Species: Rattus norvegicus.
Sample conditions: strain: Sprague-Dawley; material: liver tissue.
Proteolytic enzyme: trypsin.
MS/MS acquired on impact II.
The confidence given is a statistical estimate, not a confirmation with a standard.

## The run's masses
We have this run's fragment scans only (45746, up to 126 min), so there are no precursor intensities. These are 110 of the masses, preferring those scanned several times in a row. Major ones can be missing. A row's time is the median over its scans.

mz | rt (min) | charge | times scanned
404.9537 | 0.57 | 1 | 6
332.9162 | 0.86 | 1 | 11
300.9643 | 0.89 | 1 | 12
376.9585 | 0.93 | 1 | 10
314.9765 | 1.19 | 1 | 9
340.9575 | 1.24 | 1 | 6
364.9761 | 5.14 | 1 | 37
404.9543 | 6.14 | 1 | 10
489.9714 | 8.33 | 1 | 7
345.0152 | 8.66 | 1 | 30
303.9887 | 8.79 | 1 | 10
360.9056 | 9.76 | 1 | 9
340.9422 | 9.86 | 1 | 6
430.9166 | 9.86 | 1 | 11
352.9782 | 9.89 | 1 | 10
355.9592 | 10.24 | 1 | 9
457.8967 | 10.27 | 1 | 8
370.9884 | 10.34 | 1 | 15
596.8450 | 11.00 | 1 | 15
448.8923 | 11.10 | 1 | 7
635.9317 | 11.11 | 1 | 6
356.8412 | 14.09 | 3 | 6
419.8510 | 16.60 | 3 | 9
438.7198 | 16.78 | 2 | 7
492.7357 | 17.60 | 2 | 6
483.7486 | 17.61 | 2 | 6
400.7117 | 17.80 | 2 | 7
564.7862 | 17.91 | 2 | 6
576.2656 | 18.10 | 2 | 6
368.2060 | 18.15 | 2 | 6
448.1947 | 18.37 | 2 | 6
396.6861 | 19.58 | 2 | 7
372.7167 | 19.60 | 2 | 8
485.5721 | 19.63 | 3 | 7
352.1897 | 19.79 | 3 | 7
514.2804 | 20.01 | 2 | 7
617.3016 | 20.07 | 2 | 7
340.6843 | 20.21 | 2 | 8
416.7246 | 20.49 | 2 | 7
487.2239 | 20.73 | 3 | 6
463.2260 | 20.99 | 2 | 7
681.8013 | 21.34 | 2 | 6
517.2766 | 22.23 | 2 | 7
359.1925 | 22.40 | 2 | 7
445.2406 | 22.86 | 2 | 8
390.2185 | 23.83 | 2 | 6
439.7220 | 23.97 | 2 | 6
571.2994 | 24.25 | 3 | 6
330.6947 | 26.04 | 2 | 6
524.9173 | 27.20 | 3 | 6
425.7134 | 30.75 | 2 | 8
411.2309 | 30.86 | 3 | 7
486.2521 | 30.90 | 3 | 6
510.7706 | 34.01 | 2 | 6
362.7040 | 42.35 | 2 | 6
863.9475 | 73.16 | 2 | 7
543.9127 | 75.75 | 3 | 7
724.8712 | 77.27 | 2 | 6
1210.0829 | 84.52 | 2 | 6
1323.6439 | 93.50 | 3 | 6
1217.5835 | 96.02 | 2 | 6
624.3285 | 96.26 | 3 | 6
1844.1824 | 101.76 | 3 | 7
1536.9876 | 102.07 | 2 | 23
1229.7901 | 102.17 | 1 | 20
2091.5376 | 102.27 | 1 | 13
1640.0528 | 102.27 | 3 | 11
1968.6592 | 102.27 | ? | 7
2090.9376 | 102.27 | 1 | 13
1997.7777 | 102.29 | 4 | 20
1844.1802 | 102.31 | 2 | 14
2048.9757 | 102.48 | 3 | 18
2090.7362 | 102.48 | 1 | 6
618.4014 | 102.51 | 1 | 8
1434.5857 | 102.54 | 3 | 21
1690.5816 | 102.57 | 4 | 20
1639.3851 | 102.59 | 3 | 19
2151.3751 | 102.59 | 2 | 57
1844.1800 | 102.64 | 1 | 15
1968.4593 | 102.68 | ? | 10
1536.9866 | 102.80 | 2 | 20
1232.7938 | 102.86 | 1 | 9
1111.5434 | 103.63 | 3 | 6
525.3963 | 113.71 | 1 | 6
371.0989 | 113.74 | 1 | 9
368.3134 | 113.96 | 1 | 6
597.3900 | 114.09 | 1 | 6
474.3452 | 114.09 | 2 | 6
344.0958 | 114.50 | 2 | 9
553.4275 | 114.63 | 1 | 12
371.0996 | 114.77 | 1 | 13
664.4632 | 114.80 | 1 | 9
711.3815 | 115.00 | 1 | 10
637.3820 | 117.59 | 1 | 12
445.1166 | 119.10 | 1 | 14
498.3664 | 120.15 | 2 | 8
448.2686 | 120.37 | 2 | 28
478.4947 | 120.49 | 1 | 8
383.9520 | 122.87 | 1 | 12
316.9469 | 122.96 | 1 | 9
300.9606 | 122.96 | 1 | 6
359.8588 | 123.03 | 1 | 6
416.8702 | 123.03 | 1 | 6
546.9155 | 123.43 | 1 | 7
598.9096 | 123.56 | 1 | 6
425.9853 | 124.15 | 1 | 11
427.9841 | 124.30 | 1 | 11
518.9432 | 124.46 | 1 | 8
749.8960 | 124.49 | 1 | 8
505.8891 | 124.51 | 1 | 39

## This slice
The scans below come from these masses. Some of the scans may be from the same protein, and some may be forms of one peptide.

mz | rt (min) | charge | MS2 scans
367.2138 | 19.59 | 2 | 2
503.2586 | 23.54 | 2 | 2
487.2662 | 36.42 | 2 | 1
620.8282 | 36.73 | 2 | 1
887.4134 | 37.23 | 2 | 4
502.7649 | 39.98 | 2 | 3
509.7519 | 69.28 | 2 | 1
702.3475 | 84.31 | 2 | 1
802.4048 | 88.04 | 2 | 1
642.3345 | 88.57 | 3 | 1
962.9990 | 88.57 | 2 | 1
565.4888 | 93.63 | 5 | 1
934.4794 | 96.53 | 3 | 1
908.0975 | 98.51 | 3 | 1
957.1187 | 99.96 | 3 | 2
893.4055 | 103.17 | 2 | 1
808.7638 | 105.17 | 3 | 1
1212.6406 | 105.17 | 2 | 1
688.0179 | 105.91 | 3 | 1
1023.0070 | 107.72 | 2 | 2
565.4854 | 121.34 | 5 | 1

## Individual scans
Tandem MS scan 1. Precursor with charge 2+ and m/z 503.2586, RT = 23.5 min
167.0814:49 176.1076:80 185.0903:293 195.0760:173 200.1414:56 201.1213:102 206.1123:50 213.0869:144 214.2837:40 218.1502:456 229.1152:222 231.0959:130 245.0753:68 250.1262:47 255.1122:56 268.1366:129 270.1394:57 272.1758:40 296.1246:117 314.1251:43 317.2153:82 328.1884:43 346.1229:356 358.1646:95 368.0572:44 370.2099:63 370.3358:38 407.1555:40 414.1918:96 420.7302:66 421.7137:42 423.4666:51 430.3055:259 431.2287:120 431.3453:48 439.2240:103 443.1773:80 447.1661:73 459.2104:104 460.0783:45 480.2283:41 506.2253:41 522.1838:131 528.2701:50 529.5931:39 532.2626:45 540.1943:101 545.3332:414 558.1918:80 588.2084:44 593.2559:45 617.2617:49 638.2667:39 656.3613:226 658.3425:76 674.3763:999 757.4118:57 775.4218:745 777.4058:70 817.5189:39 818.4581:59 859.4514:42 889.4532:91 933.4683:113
Possible identities:
- ETTEDLVAK, 0.99
Annotated peaks:
ion	m/z
y2-H2O	200.1414
y2-NH3	201.1213
b2-H2O	213.0869
y2	218.1502
b2	231.0959
int ED	245.0753
y3	317.2153
int DLV	328.1884
int TED	346.1229
int EDL	358.1646
y4	430.3055
b4-H2O	443.1773
int TEDL	459.2104
y5	545.3332
y6-H2O	656.3613
y6	674.3763
y7-H2O	757.4118
y7	775.4218
y8-NH3	859.4514

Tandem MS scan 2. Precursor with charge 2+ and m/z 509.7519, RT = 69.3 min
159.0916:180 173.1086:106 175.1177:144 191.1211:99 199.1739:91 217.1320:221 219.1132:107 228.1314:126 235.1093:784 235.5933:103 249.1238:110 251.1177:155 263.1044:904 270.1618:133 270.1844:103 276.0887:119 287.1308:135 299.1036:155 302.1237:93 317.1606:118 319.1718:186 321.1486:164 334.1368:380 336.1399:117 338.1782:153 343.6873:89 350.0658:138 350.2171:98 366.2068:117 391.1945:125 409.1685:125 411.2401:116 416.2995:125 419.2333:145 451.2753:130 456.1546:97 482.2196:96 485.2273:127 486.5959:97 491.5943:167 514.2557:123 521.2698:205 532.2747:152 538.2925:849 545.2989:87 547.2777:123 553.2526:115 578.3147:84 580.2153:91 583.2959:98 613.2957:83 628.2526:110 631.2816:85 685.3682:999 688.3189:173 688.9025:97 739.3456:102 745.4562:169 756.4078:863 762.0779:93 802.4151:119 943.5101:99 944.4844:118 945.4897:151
Possible identities:
- DFAFSLYR, 0.99
Annotated peaks:
ion	m/z
y1	175.1177
int FA	219.1132
a2	235.1093
b2	263.1044
b3	334.1368
y2	338.1782
y3	451.2753
y4-NH3	521.2698
y4	538.2925
y5	685.3682
y6	756.4078

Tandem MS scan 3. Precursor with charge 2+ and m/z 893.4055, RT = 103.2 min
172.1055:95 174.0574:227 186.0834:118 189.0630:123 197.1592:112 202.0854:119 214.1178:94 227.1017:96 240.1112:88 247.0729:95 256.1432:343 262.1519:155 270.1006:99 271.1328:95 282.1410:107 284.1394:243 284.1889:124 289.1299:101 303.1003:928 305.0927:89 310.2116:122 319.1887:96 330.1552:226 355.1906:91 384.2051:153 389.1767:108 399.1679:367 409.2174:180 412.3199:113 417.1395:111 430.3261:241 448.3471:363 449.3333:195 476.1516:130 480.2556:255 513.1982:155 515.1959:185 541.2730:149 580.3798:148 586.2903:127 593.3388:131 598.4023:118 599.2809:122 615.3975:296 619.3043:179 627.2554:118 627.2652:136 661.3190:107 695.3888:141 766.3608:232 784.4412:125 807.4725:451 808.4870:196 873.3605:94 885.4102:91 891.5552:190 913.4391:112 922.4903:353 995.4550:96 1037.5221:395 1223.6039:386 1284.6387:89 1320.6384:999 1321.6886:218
Possible identities:
- (+42.01)-MEYPWDDLTLAFSR, 0.99
Annotated peaks:
ion	m/z
b1	174.0574
y2	262.1519
b2	303.1003
int PWD	399.1679
y3	409.2174
int WDD	417.1395
y4	480.2556
y5	593.3388
y7	807.4725
y8	922.4903
y9	1037.5221
y10	1223.6039
y11	1320.6384

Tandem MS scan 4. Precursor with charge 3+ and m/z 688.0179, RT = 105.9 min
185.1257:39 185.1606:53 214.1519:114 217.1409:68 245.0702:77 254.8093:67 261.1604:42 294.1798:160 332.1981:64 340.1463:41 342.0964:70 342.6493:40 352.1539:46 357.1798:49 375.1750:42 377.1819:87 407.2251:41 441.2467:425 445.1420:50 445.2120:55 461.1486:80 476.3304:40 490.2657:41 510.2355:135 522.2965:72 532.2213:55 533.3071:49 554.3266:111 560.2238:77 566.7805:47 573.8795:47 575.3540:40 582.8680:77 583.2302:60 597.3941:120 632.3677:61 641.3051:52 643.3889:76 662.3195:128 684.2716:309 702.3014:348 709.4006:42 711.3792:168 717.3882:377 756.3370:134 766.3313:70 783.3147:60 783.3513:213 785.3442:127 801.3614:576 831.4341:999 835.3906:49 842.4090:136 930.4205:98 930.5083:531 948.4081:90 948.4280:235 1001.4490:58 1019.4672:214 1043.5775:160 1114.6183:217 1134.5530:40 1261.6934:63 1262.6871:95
Possible identities:
- QLDEDTVFALVNYIFFK, 0.99
Annotated peaks:
ion	m/z
int AL	185.1257
a2	214.1519
int IF	261.1604
y2	294.1798
int FAL	332.1981
b3-NH3	340.1463
b3	357.1798
int VNY	377.1819
y3	441.2467
int DEDT	461.1486
int LVNY	490.2657
y8++	522.2965
y4	554.3266
b5-H2O	583.2302
b6-H2O	684.2716
b6	702.3014
y5	717.3882
b7-H2O	783.3513
b7	801.3614
y6	831.4341
b8-H2O	930.4205
y7	930.5083
b8	948.4280
b9-H2O	1001.4490
b9	1019.4672
y8	1043.5775
y9	1114.6183
y10	1261.6934
y10 isotope	1262.6871

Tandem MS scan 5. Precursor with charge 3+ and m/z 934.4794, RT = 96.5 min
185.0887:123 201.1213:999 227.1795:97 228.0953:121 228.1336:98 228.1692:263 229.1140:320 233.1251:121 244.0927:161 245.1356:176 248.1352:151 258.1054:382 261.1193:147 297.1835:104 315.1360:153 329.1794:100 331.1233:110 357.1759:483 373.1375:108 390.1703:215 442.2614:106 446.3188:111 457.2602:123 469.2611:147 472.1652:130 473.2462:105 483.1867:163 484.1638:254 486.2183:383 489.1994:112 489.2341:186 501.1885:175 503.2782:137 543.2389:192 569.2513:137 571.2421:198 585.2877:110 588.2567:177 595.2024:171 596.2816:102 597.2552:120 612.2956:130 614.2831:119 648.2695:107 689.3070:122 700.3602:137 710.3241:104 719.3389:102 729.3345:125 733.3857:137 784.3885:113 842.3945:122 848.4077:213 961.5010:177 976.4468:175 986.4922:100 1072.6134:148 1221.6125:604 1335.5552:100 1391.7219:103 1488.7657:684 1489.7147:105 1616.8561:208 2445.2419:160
Possible identities:
- DIQEGADILMVKPGLPYLDMVQEVK, 0.99
Annotated peaks:
ion	m/z
a2	201.1213
int VQ	228.1336
y2-H2O	228.1692
b2	229.1140
int GAD	244.0927
int QE	258.1054
a3	329.1794
b3	357.1759
b4	486.2183
int PYLD	489.2341
y4	503.2782
b5	543.2389
b6-NH3	597.2552
b6	614.2831
int PYLDMV	719.3389
y6	733.3857
b8	842.3945
y7	848.4077
y8	961.5010
y10	1221.6125
y12	1391.7219
y13	1488.7657
y14	1616.8561
y22	2445.2419

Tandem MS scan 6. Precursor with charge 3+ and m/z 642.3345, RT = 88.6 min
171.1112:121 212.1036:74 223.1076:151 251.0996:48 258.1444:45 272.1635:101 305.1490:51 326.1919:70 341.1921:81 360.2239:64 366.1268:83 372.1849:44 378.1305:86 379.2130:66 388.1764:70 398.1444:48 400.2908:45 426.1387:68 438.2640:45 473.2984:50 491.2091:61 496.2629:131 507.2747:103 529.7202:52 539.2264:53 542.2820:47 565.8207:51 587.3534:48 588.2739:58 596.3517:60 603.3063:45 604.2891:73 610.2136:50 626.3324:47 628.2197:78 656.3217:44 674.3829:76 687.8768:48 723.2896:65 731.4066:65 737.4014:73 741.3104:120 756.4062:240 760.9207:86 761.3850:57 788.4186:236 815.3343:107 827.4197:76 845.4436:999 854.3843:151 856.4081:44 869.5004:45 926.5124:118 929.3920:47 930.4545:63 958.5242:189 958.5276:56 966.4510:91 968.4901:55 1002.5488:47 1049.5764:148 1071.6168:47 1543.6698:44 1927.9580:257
Possible identities:
- SYDFDLIIIGGGSGGLAAAK, 0.99
Annotated peaks:
ion	m/z
int IG	171.1112
a2	223.1076
b2	251.0996
y3-NH3	272.1635
y4	360.2239
b3	366.1268
int DFD	378.1305
int DFDL	491.2091
y7	587.3534
b5-H2O	610.2136
b5	628.2197
y8	674.3829
b6-H2O	723.2896
y9	731.4066
b6	741.3104
y10	788.4186
y11	845.4436
b7	854.3843
y12	958.5276
y13	1071.6168

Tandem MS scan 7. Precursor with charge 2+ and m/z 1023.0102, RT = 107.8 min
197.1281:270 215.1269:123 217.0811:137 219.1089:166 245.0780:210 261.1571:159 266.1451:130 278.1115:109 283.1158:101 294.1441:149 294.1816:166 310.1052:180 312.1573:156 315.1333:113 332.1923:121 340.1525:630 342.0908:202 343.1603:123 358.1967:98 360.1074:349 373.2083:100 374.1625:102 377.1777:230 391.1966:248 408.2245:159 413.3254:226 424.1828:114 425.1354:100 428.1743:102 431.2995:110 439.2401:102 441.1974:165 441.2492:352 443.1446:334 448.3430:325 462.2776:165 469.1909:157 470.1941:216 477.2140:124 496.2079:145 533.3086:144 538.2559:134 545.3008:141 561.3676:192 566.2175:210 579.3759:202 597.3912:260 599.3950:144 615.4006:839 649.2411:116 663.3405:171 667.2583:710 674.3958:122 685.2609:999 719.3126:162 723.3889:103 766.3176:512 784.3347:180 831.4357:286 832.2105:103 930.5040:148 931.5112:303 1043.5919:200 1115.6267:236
Relative to scan 4, the neutral mass is about 17.03 Da lighter. Recurring here: that scan's y2, y3, y6, y7 and y8. Shifted by that mass: scan 4's b3 to 340.1525, b6 to 685.2609, b7 to 784.3347.
Possible identities:
- (-17.03)-QLDEDTVFALVNYIFFK, 0.99
Annotated peaks:
ion	m/z
a2	197.1281
y2	294.1816
a3	312.1573
b3	340.1525
int NYI	391.1966
int IFF	408.2245
a4	441.1974
y3	441.2492
b4	469.1909
b5-H2O	566.2175
b6-H2O	667.2583
b6	685.2609
b7-H2O	766.3176
b7	784.3347
y6	831.4357
y7	930.5040
y8	1043.5919

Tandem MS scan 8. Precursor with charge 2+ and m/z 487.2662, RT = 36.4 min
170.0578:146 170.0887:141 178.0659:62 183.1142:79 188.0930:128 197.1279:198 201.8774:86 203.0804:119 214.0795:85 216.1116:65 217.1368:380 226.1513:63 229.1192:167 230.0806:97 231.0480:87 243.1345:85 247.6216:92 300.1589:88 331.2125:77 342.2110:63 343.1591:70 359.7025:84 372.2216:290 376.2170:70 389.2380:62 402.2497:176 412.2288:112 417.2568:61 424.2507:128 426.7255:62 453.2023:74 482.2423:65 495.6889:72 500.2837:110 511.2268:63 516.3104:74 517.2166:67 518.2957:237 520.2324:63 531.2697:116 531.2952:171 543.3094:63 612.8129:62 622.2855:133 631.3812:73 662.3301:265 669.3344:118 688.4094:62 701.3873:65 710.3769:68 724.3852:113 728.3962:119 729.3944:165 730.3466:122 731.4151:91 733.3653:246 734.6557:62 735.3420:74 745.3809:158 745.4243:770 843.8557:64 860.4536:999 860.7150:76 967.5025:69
Possible identities:
- IDGGLETIR, 0.99
Annotated peaks:
ion	m/z
b2	229.1192
int DGG	230.0806
int GLE	300.1589
b4	343.1591
y4-H2O	500.2837
y4	518.2957
y5	631.3812
y6	688.4094
y7-NH3	728.3962
y7	745.4243
y8	860.4536

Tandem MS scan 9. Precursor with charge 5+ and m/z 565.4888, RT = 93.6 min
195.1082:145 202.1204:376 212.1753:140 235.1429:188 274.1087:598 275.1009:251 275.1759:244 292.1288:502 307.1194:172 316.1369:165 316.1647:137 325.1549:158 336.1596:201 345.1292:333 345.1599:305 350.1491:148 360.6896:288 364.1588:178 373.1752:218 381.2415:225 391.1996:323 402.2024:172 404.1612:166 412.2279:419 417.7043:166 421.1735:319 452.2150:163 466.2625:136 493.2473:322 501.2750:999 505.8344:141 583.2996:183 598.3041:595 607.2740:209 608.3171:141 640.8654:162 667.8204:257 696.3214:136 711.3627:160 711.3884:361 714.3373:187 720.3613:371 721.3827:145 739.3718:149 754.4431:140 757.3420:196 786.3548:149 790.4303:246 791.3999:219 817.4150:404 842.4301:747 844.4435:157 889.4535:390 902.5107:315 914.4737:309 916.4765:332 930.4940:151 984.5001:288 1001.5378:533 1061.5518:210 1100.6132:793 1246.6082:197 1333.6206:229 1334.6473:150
Possible identities:
- DKHPELPLAVYQVSGEFAMLWHGAK, 0.99
Annotated peaks:
ion	m/z
y3	275.1759
int YQ	292.1288
int AML	316.1647
int FAM	350.1491
b6++	360.6896
b3-NH3	364.1588
y4	412.2279
b9++	501.2750
y5	598.3041
b5	607.2740
y6	711.3884
b6	720.3613
b7	817.4150
y7	842.4301
b8	930.4940
b9-NH3	984.5001
b9	1001.5378
b10	1100.6132
y11	1246.6082
y12	1333.6206

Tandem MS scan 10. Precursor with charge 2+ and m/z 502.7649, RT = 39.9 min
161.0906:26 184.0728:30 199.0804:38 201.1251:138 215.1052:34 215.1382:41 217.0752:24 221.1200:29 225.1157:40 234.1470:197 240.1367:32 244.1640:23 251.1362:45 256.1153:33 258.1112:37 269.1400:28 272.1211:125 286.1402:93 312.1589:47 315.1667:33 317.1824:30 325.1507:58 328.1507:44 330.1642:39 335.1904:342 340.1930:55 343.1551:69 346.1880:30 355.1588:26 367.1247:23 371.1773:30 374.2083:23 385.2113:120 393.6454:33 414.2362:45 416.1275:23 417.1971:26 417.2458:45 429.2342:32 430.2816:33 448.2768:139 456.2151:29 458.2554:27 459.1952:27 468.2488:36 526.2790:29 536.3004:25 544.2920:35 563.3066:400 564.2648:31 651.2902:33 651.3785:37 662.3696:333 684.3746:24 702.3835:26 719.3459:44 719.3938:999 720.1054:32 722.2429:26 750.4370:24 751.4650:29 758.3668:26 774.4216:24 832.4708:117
Possible identities:
- GDLGVDLTSK, 0.99
Annotated peaks:
ion	m/z
int LT	215.1382
y2	234.1470
b3	286.1402
a4	315.1667
y3-H2O	317.1824
b4-H2O	325.1507
int DLT	330.1642
y3	335.1904
b4	343.1551
int DLGV	385.2113
int DLTS	417.1971
int VDLT	429.2342
y4	448.2768
y5	563.3066
y6	662.3696
y7	719.3938
y8	832.4708

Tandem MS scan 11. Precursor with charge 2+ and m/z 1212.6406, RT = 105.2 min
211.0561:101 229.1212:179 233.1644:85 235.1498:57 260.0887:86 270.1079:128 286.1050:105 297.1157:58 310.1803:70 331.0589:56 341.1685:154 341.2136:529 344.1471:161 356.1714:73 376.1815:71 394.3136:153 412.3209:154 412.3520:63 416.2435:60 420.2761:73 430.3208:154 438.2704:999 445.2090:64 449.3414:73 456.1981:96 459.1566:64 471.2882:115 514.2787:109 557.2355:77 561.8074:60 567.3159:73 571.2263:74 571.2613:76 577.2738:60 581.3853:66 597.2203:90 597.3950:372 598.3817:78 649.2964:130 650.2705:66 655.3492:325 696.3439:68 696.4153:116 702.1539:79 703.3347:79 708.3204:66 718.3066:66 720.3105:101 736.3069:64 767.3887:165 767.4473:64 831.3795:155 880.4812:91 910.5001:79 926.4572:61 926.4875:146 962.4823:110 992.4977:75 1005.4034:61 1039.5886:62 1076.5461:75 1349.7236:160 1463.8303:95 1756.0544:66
Possible identities:
- FLDSEGSLLLDLLQLAEEPPPK, 0.90
Annotated peaks:
ion	m/z
a2	233.1644
y3	341.2136
b3	376.1815
y4	438.2704
b4-H2O	445.2090
y5	567.3159
y6	696.3439
a7	708.3204
b7-H2O	718.3066
b7	736.3069
y7	767.3887
b8-H2O	831.3795
y8	880.4812
b9	962.4823
y12	1349.7236

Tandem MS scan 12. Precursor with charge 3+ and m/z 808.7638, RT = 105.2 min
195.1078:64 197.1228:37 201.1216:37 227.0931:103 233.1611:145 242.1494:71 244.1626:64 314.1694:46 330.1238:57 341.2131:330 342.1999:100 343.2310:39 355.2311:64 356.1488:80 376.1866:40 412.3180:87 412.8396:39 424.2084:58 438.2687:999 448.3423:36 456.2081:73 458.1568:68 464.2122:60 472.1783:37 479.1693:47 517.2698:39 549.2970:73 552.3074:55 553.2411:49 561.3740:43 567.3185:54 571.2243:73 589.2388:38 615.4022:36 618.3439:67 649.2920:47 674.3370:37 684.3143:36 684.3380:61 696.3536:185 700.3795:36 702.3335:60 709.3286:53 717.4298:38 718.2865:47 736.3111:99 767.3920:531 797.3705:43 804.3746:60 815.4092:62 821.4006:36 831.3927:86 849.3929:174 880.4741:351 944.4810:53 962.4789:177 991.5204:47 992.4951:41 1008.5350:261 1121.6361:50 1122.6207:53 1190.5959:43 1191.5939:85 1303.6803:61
Same neutral mass as scan 11, at another charge and at about the same time. The peaks in common include that scan's b7, b9, y3, y4, y5, y6, y7 and y8.
Possible identities:
- FLDSEGSLLLDLLQLAEEPPPK, 0.99
Annotated peaks:
ion	m/z
int SL	201.1216
a2	233.1611
int LQ	242.1494
y2	244.1626
int LAE	314.1694
y3	341.2131
int LLD	342.1999
int LLQ	355.2311
b3	376.1866
y4	438.2687
y5-H2O	549.2970
y10-H2O++	552.3074
y5	567.3185
b6	649.2920
y6	696.3536
b7	736.3111
y7	767.3920
a8	821.4006
b8-H2O	831.3927
b8	849.3929
y8	880.4741
b9-H2O	944.4810
b9	962.4789
y9-NH3	991.5204
y9	1008.5350
y10	1121.6361
b11	1190.5959
b12	1303.6803

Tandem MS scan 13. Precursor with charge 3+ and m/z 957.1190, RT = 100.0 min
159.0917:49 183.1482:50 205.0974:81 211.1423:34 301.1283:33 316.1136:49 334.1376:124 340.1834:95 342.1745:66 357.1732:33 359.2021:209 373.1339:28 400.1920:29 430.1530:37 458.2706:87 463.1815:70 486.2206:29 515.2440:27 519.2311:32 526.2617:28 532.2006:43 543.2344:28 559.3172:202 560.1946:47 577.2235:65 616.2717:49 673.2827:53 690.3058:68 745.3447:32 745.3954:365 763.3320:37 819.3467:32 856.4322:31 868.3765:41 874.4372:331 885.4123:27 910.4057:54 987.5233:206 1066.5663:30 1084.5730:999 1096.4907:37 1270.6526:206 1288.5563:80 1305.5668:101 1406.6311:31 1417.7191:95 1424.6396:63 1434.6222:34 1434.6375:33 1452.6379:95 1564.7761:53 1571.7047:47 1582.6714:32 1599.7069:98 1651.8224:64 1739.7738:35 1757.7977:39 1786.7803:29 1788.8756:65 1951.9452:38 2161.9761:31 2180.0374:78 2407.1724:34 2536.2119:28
Possible identities:
- FGEENIEVYHSFFWPLEWTVPSR, 0.99
Annotated peaks:
ion	m/z
Imm-W	159.0917
int PL-CO	183.1482
b2	205.0974
int PL	211.1423
int YH	301.1283
int GEE	316.1136
b3	334.1376
int PLE	340.1834
y3-NH3	342.1745
int ENI	357.1732
y3	359.2021
int EEN	373.1339
int GEEN	430.1530
y4	458.2706
b4	463.1815
int EENI	486.2206
int HSFF	519.2311
int WPLE	526.2617
y5	559.3172
b5-NH3	560.1946
b5	577.2235
b6-NH3	673.2827
b6	690.3058
y6	745.3954
b7	819.3467
y7-H2O	856.4322
y7	874.4372
y8	987.5233
y9-H2O	1066.5663
y9	1084.5730
y10	1270.6526
b11	1305.5668
y11	1417.7191
a12	1424.6396
b12-H2O	1434.6375
b12	1452.6379
y12	1564.7761
a13	1571.7047
b13-NH3	1582.6714
b13	1599.7069
y13	1651.8224
y14	1788.8756
y15	1951.9452
y17	2180.0374
y19	2407.1724
y20	2536.2119

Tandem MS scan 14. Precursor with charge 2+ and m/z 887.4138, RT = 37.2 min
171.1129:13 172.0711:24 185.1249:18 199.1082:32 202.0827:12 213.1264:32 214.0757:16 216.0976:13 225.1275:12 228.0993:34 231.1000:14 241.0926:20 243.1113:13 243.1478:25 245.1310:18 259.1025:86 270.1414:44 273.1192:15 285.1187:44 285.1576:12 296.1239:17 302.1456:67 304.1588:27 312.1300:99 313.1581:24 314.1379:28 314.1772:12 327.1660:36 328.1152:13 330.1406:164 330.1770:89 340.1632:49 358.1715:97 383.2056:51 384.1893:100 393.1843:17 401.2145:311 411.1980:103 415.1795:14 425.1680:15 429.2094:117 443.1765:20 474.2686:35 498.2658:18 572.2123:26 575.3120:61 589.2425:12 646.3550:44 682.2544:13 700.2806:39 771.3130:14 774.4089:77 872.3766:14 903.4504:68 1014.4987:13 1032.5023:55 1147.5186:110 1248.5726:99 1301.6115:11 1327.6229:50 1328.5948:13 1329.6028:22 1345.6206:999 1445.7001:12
Possible identities: none found

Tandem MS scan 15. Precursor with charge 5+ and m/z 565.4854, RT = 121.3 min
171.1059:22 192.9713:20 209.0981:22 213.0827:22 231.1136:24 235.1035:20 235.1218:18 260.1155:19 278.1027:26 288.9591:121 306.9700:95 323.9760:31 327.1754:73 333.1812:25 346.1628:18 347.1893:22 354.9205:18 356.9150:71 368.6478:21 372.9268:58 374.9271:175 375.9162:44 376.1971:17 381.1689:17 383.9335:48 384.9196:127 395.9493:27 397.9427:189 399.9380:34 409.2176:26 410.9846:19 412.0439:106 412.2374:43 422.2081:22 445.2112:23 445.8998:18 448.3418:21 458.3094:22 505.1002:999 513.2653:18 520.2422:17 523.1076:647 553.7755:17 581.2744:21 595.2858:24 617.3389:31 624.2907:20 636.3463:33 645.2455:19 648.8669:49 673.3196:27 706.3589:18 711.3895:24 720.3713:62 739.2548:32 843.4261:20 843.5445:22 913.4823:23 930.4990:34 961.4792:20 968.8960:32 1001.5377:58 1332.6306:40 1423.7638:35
Same precursor as scan 9, but 28 min later. Recurring here: that scan's b6, b8, b9, y4 and y6.
Possible identities:
- DKHPELPLAVYQVSGEFAMLWHGAK, 0.90
Annotated peaks:
ion	m/z
b4-NH3++	231.1136
b7++	409.2176
y4	412.2374
y12+++	445.2112
y5-NH3	581.2744
y10++	595.2858
y6	711.3895
b6	720.3713
y8	913.4823
b8	930.4990
b9	1001.5377

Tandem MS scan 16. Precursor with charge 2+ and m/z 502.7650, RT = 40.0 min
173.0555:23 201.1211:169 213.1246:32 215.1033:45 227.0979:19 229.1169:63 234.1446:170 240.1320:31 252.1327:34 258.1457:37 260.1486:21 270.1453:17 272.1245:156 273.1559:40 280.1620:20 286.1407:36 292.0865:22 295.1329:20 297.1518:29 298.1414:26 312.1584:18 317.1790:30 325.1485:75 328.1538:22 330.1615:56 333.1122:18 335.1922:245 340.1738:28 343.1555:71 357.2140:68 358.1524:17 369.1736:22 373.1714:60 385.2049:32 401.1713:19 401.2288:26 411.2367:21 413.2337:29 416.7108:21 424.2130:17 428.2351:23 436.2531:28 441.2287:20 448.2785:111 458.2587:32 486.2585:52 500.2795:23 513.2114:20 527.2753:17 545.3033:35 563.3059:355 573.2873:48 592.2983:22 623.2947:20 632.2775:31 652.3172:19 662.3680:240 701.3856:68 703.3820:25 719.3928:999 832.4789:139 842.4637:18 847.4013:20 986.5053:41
Same precursor as scan 10 and at about the same time. Recurring here: that scan's b4, y2, y3, y4, y5, y6, y7 and y8.
Possible identities:
- GDLGVDLTSK, 0.99
Annotated peaks:
ion	m/z
b2	173.0555
int DL-CO	201.1211
int VD	215.1033
int DL	229.1169
y2	234.1446
a3	258.1457
int GVD	272.1245
b3	286.1407
y3-H2O	317.1790
b4-H2O	325.1485
y3	335.1922
b4	343.1555
int DLGV	385.2049
b5-H2O	424.2130
y4	448.2785
y5-H2O	545.3033
y5	563.3059
b7-H2O	652.3172
y6	662.3680
y7-H2O	701.3856
y7	719.3928
y8	832.4789

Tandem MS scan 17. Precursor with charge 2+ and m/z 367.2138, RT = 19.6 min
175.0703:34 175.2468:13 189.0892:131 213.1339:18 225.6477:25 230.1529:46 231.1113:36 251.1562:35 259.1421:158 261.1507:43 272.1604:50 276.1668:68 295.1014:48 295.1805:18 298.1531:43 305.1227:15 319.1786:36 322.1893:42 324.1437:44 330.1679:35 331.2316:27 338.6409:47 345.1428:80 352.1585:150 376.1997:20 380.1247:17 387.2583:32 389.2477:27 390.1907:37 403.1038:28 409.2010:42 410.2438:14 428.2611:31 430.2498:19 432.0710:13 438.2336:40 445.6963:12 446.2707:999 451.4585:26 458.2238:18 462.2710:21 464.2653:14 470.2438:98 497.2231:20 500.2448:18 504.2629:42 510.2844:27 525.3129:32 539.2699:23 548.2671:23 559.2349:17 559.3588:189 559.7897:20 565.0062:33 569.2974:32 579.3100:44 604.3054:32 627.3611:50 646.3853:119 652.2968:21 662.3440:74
Possible identities:
- SSLGITR, 0.98
Annotated peaks:
ion	m/z
b2	175.0703
y2-NH3	259.1421
int GIT	272.1604
y2	276.1668
y3	389.2477
y4-H2O	428.2611
y4	446.2707
y5	559.3588
y6	646.3853

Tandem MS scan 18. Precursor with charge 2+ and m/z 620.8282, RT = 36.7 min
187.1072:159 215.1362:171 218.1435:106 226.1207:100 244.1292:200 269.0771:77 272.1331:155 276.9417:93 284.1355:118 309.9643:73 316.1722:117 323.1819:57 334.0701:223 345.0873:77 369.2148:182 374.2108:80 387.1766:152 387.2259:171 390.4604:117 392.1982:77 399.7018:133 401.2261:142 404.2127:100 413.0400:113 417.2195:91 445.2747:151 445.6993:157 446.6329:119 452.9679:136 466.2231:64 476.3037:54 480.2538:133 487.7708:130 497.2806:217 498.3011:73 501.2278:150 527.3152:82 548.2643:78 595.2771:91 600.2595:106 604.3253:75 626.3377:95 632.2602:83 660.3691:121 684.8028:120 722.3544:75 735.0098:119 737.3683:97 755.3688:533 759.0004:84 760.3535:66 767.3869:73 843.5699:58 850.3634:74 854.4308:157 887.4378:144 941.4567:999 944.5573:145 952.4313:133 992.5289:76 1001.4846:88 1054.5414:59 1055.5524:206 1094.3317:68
Possible identities:
- SVISVEEPPQR, 0.99
Annotated peaks:
ion	m/z
b2	187.1072
b4-H2O	369.2148
b4	387.2259
y4-NH3	480.2538
y4	497.2806
y5	626.3377
y6-H2O	737.3683
y6	755.3688
y7	854.4308
y8	941.4567
y9	1054.5414

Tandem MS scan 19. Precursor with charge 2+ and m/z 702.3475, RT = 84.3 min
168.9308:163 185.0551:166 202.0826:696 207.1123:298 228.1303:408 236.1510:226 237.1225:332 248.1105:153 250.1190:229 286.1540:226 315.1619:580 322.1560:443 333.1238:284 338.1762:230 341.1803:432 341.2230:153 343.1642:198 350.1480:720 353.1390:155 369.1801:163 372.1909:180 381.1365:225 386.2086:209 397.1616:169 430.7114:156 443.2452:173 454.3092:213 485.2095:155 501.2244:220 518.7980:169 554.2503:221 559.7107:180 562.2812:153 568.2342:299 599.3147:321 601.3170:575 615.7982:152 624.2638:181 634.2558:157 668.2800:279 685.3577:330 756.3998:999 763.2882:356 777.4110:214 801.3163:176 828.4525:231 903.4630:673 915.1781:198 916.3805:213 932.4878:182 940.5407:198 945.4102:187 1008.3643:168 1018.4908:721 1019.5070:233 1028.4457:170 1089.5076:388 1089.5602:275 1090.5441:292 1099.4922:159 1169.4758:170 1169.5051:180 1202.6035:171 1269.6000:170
Against scan 2, the neutral mass is about 385.19 Da heavier. Recurring here: that scan's y2, y5 and y6.
Possible identities:
- SNLADFAFSLYR, 0.99
Annotated peaks:
ion	m/z
b2-NH3	185.0551
b2	202.0826
b3	315.1619
y2	338.1762
b4-NH3	369.1801
b5	501.2244
y5	685.3577
y6	756.3998
y7	903.4630
y8	1018.4908
y9	1089.5076
y10	1202.6035

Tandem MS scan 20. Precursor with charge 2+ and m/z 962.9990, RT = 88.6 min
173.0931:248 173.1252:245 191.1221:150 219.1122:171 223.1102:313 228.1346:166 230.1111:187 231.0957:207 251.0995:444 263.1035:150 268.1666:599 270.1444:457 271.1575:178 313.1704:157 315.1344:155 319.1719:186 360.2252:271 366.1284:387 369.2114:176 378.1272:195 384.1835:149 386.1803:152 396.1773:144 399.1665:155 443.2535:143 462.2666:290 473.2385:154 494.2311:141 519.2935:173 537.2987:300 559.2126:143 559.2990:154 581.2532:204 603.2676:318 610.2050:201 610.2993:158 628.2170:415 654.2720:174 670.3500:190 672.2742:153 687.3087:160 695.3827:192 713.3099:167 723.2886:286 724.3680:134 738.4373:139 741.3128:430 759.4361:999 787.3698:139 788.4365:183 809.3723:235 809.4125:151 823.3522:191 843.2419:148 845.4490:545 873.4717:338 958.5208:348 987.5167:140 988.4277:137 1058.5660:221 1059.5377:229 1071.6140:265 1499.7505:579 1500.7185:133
The same neutral mass as scan 6, at another charge and at about the same time. The peaks in common include scan 6's b3, b5, b6, y4, y10, y11, y12 and y13.
Possible identities:
- SYDFDLIIIGGGSGGLAAAK, 0.90
Annotated peaks:
ion	m/z
a2	223.1102
int IGG	228.1346
b2	251.0995
y4	360.2252
b3	366.1284
int DFD	378.1272
b5-H2O	610.2050
b5	628.2170
a6	713.3099
b6-H2O	723.2886
b6	741.3128
y10	788.4365
y11	845.4490
y12	958.5208
y13	1071.6140

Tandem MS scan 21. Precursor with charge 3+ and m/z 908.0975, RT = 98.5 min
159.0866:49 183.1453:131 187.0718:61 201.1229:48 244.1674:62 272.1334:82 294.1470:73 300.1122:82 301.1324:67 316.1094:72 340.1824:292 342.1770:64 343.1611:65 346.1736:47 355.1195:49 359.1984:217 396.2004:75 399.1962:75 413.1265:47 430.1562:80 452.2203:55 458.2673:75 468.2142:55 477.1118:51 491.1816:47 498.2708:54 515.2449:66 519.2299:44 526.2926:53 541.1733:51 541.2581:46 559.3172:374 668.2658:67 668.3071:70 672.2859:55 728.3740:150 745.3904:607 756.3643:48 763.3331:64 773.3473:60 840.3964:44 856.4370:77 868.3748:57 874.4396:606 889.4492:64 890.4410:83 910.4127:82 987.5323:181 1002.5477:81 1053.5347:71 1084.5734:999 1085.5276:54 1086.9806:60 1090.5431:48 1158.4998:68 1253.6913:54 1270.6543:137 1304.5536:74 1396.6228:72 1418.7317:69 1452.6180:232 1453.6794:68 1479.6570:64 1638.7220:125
Relative to scan 13, the neutral mass is about 147.06 Da lighter. Shared peaks include scan 13's y3, y4, y5, y6, y7, y8, y9 and y10. Shifted by that mass: scan 13's b3 to 187.0718 (b2 here), b4 to 316.1094 (b3 here), b5 to 430.1562 (b4 here), b7 to 672.2859 (b6 here), b11 to 1158.4998 (b10 here).
Possible identities:
- GEENIEVYHSFFWPLEWTVPSR, 0.99
Annotated peaks:
ion	m/z
b2	187.0718
int TV	201.1229
b3	316.1094
int PLE	340.1824
y3-NH3	342.1770
y3	359.1984
b4-NH3	413.1265
b4	430.1562
y4	458.2673
int HSFF	519.2299
y5	559.3172
b6	672.2859
y6-NH3	728.3740
y6	745.3904
y7-H2O	856.4370
b14++	868.3748
y7	874.4396
y8	987.5323
y9	1084.5734
y17++	1090.5431
b10	1158.4998
y10	1270.6543
b12	1452.6180
b13	1638.7220

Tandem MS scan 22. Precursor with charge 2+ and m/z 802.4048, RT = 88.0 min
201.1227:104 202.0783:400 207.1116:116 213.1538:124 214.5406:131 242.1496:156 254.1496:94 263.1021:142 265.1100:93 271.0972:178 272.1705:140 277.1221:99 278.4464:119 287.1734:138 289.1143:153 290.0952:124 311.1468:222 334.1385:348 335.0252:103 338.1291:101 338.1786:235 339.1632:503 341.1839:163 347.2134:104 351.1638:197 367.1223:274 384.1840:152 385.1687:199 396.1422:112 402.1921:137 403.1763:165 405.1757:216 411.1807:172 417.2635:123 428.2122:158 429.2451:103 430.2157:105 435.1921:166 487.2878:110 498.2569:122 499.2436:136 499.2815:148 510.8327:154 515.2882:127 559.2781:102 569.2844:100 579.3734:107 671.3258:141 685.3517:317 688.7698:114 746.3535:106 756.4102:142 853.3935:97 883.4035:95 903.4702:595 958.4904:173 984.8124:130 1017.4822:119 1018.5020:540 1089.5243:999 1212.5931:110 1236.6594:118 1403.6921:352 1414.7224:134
Against scan 19, this peptide measures about 200.11 Da heavier. Recurring here: scan 19's y2, y6, y7, y8 and y9. Moved by the same mass: scan 19's b2 to 402.1921 (b4 here), b3 to 515.2882 (b5 here).
Possible identities:
- ISSNLADFAFSLYR, 0.99
Annotated peaks:
ion	m/z
b2	201.1227
int SSN	289.1143
int ADF	334.1385
y2	338.1786
b4-H2O	384.1840
b4-NH3	385.1687
b4	402.1921
int ADFA	405.1757
a5	487.2878
b5-NH3	498.2569
b5	515.2882
b6-NH3	569.2844
y6	756.4102
y7	903.4702
y8	1018.5020
y9	1089.5243
y12	1403.6921

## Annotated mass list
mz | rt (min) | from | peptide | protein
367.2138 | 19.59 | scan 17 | SSLGITR | Serpina1
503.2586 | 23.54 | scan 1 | ETTEDLVAK | Etfb
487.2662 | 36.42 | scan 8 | IDGGLETIR | Etfb
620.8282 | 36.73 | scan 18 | SVISVEEPPQR | Etfb
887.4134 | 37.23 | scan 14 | unassigned | -
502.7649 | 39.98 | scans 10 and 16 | GDLGVDLTSK | Etfb
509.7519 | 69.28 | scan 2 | DFAFSLYR | Serpina1
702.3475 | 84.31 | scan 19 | SNLADFAFSLYR | Serpina1
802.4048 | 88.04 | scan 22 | ISSNLADFAFSLYR | Serpina1
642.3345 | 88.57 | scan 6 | SYDFDLIIIGGGSGGLAAAK | Txnrd1
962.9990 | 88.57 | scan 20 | SYDFDLIIIGGGSGGLAAAK | Txnrd1
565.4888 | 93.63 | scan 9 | DKHPELPLAVYQVSGEFAMLWHGAK | Alad
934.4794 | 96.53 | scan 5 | DIQEGADILMVKPGLPYLDMVQEVK | Alad
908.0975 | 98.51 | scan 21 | GEENIEVYHSFFWPLEWTVPSR | Txnrd1
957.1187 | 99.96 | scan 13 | FGEENIEVYHSFFWPLEWTVPSR | Txnrd1
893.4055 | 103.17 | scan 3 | (+42.01)-MEYPWDDLTLAFSR | Tmem38b
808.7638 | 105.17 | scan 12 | FLDSEGSLLLDLLQLAEEPPPK | Naprt
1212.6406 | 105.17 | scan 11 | FLDSEGSLLLDLLQLAEEPPPK | Naprt
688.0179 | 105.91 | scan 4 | QLDEDTVFALVNYIFFK | Serpina1
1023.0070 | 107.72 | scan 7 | (-17.03)-QLDEDTVFALVNYIFFK | Serpina1
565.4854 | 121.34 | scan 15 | DKHPELPLAVYQVSGEFAMLWHGAK | Alad

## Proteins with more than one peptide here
- Scans 1, 8, 10, 16 and 18: 4 peptides of Electron transfer flavoprotein subunit beta (Etfb, Q68FU3). These scans cover residues 166-174, 212-221, 223-233 and 240-248 of its 255 residues.
- Scans 2, 4, 7, 17, 19 and 22: 5 peptides of Alpha-1-antiproteinase (Serpina1, P17475). These scans cover residues 44-57, 193-209 and 322-328 of its 411 residues.
- Scans 5, 9 and 15: 2 peptides of Delta-aminolevulinic acid dehydratase (Alad, P06214). These scans cover residues 241-290 of its 330 residues.
- Scans 6, 13, 20 and 21: 3 peptides of Thioredoxin reductase 1, cytoplasmic (Txnrd1, O89049). These scans cover residues 10-29 and 394-416 of its 499 residues.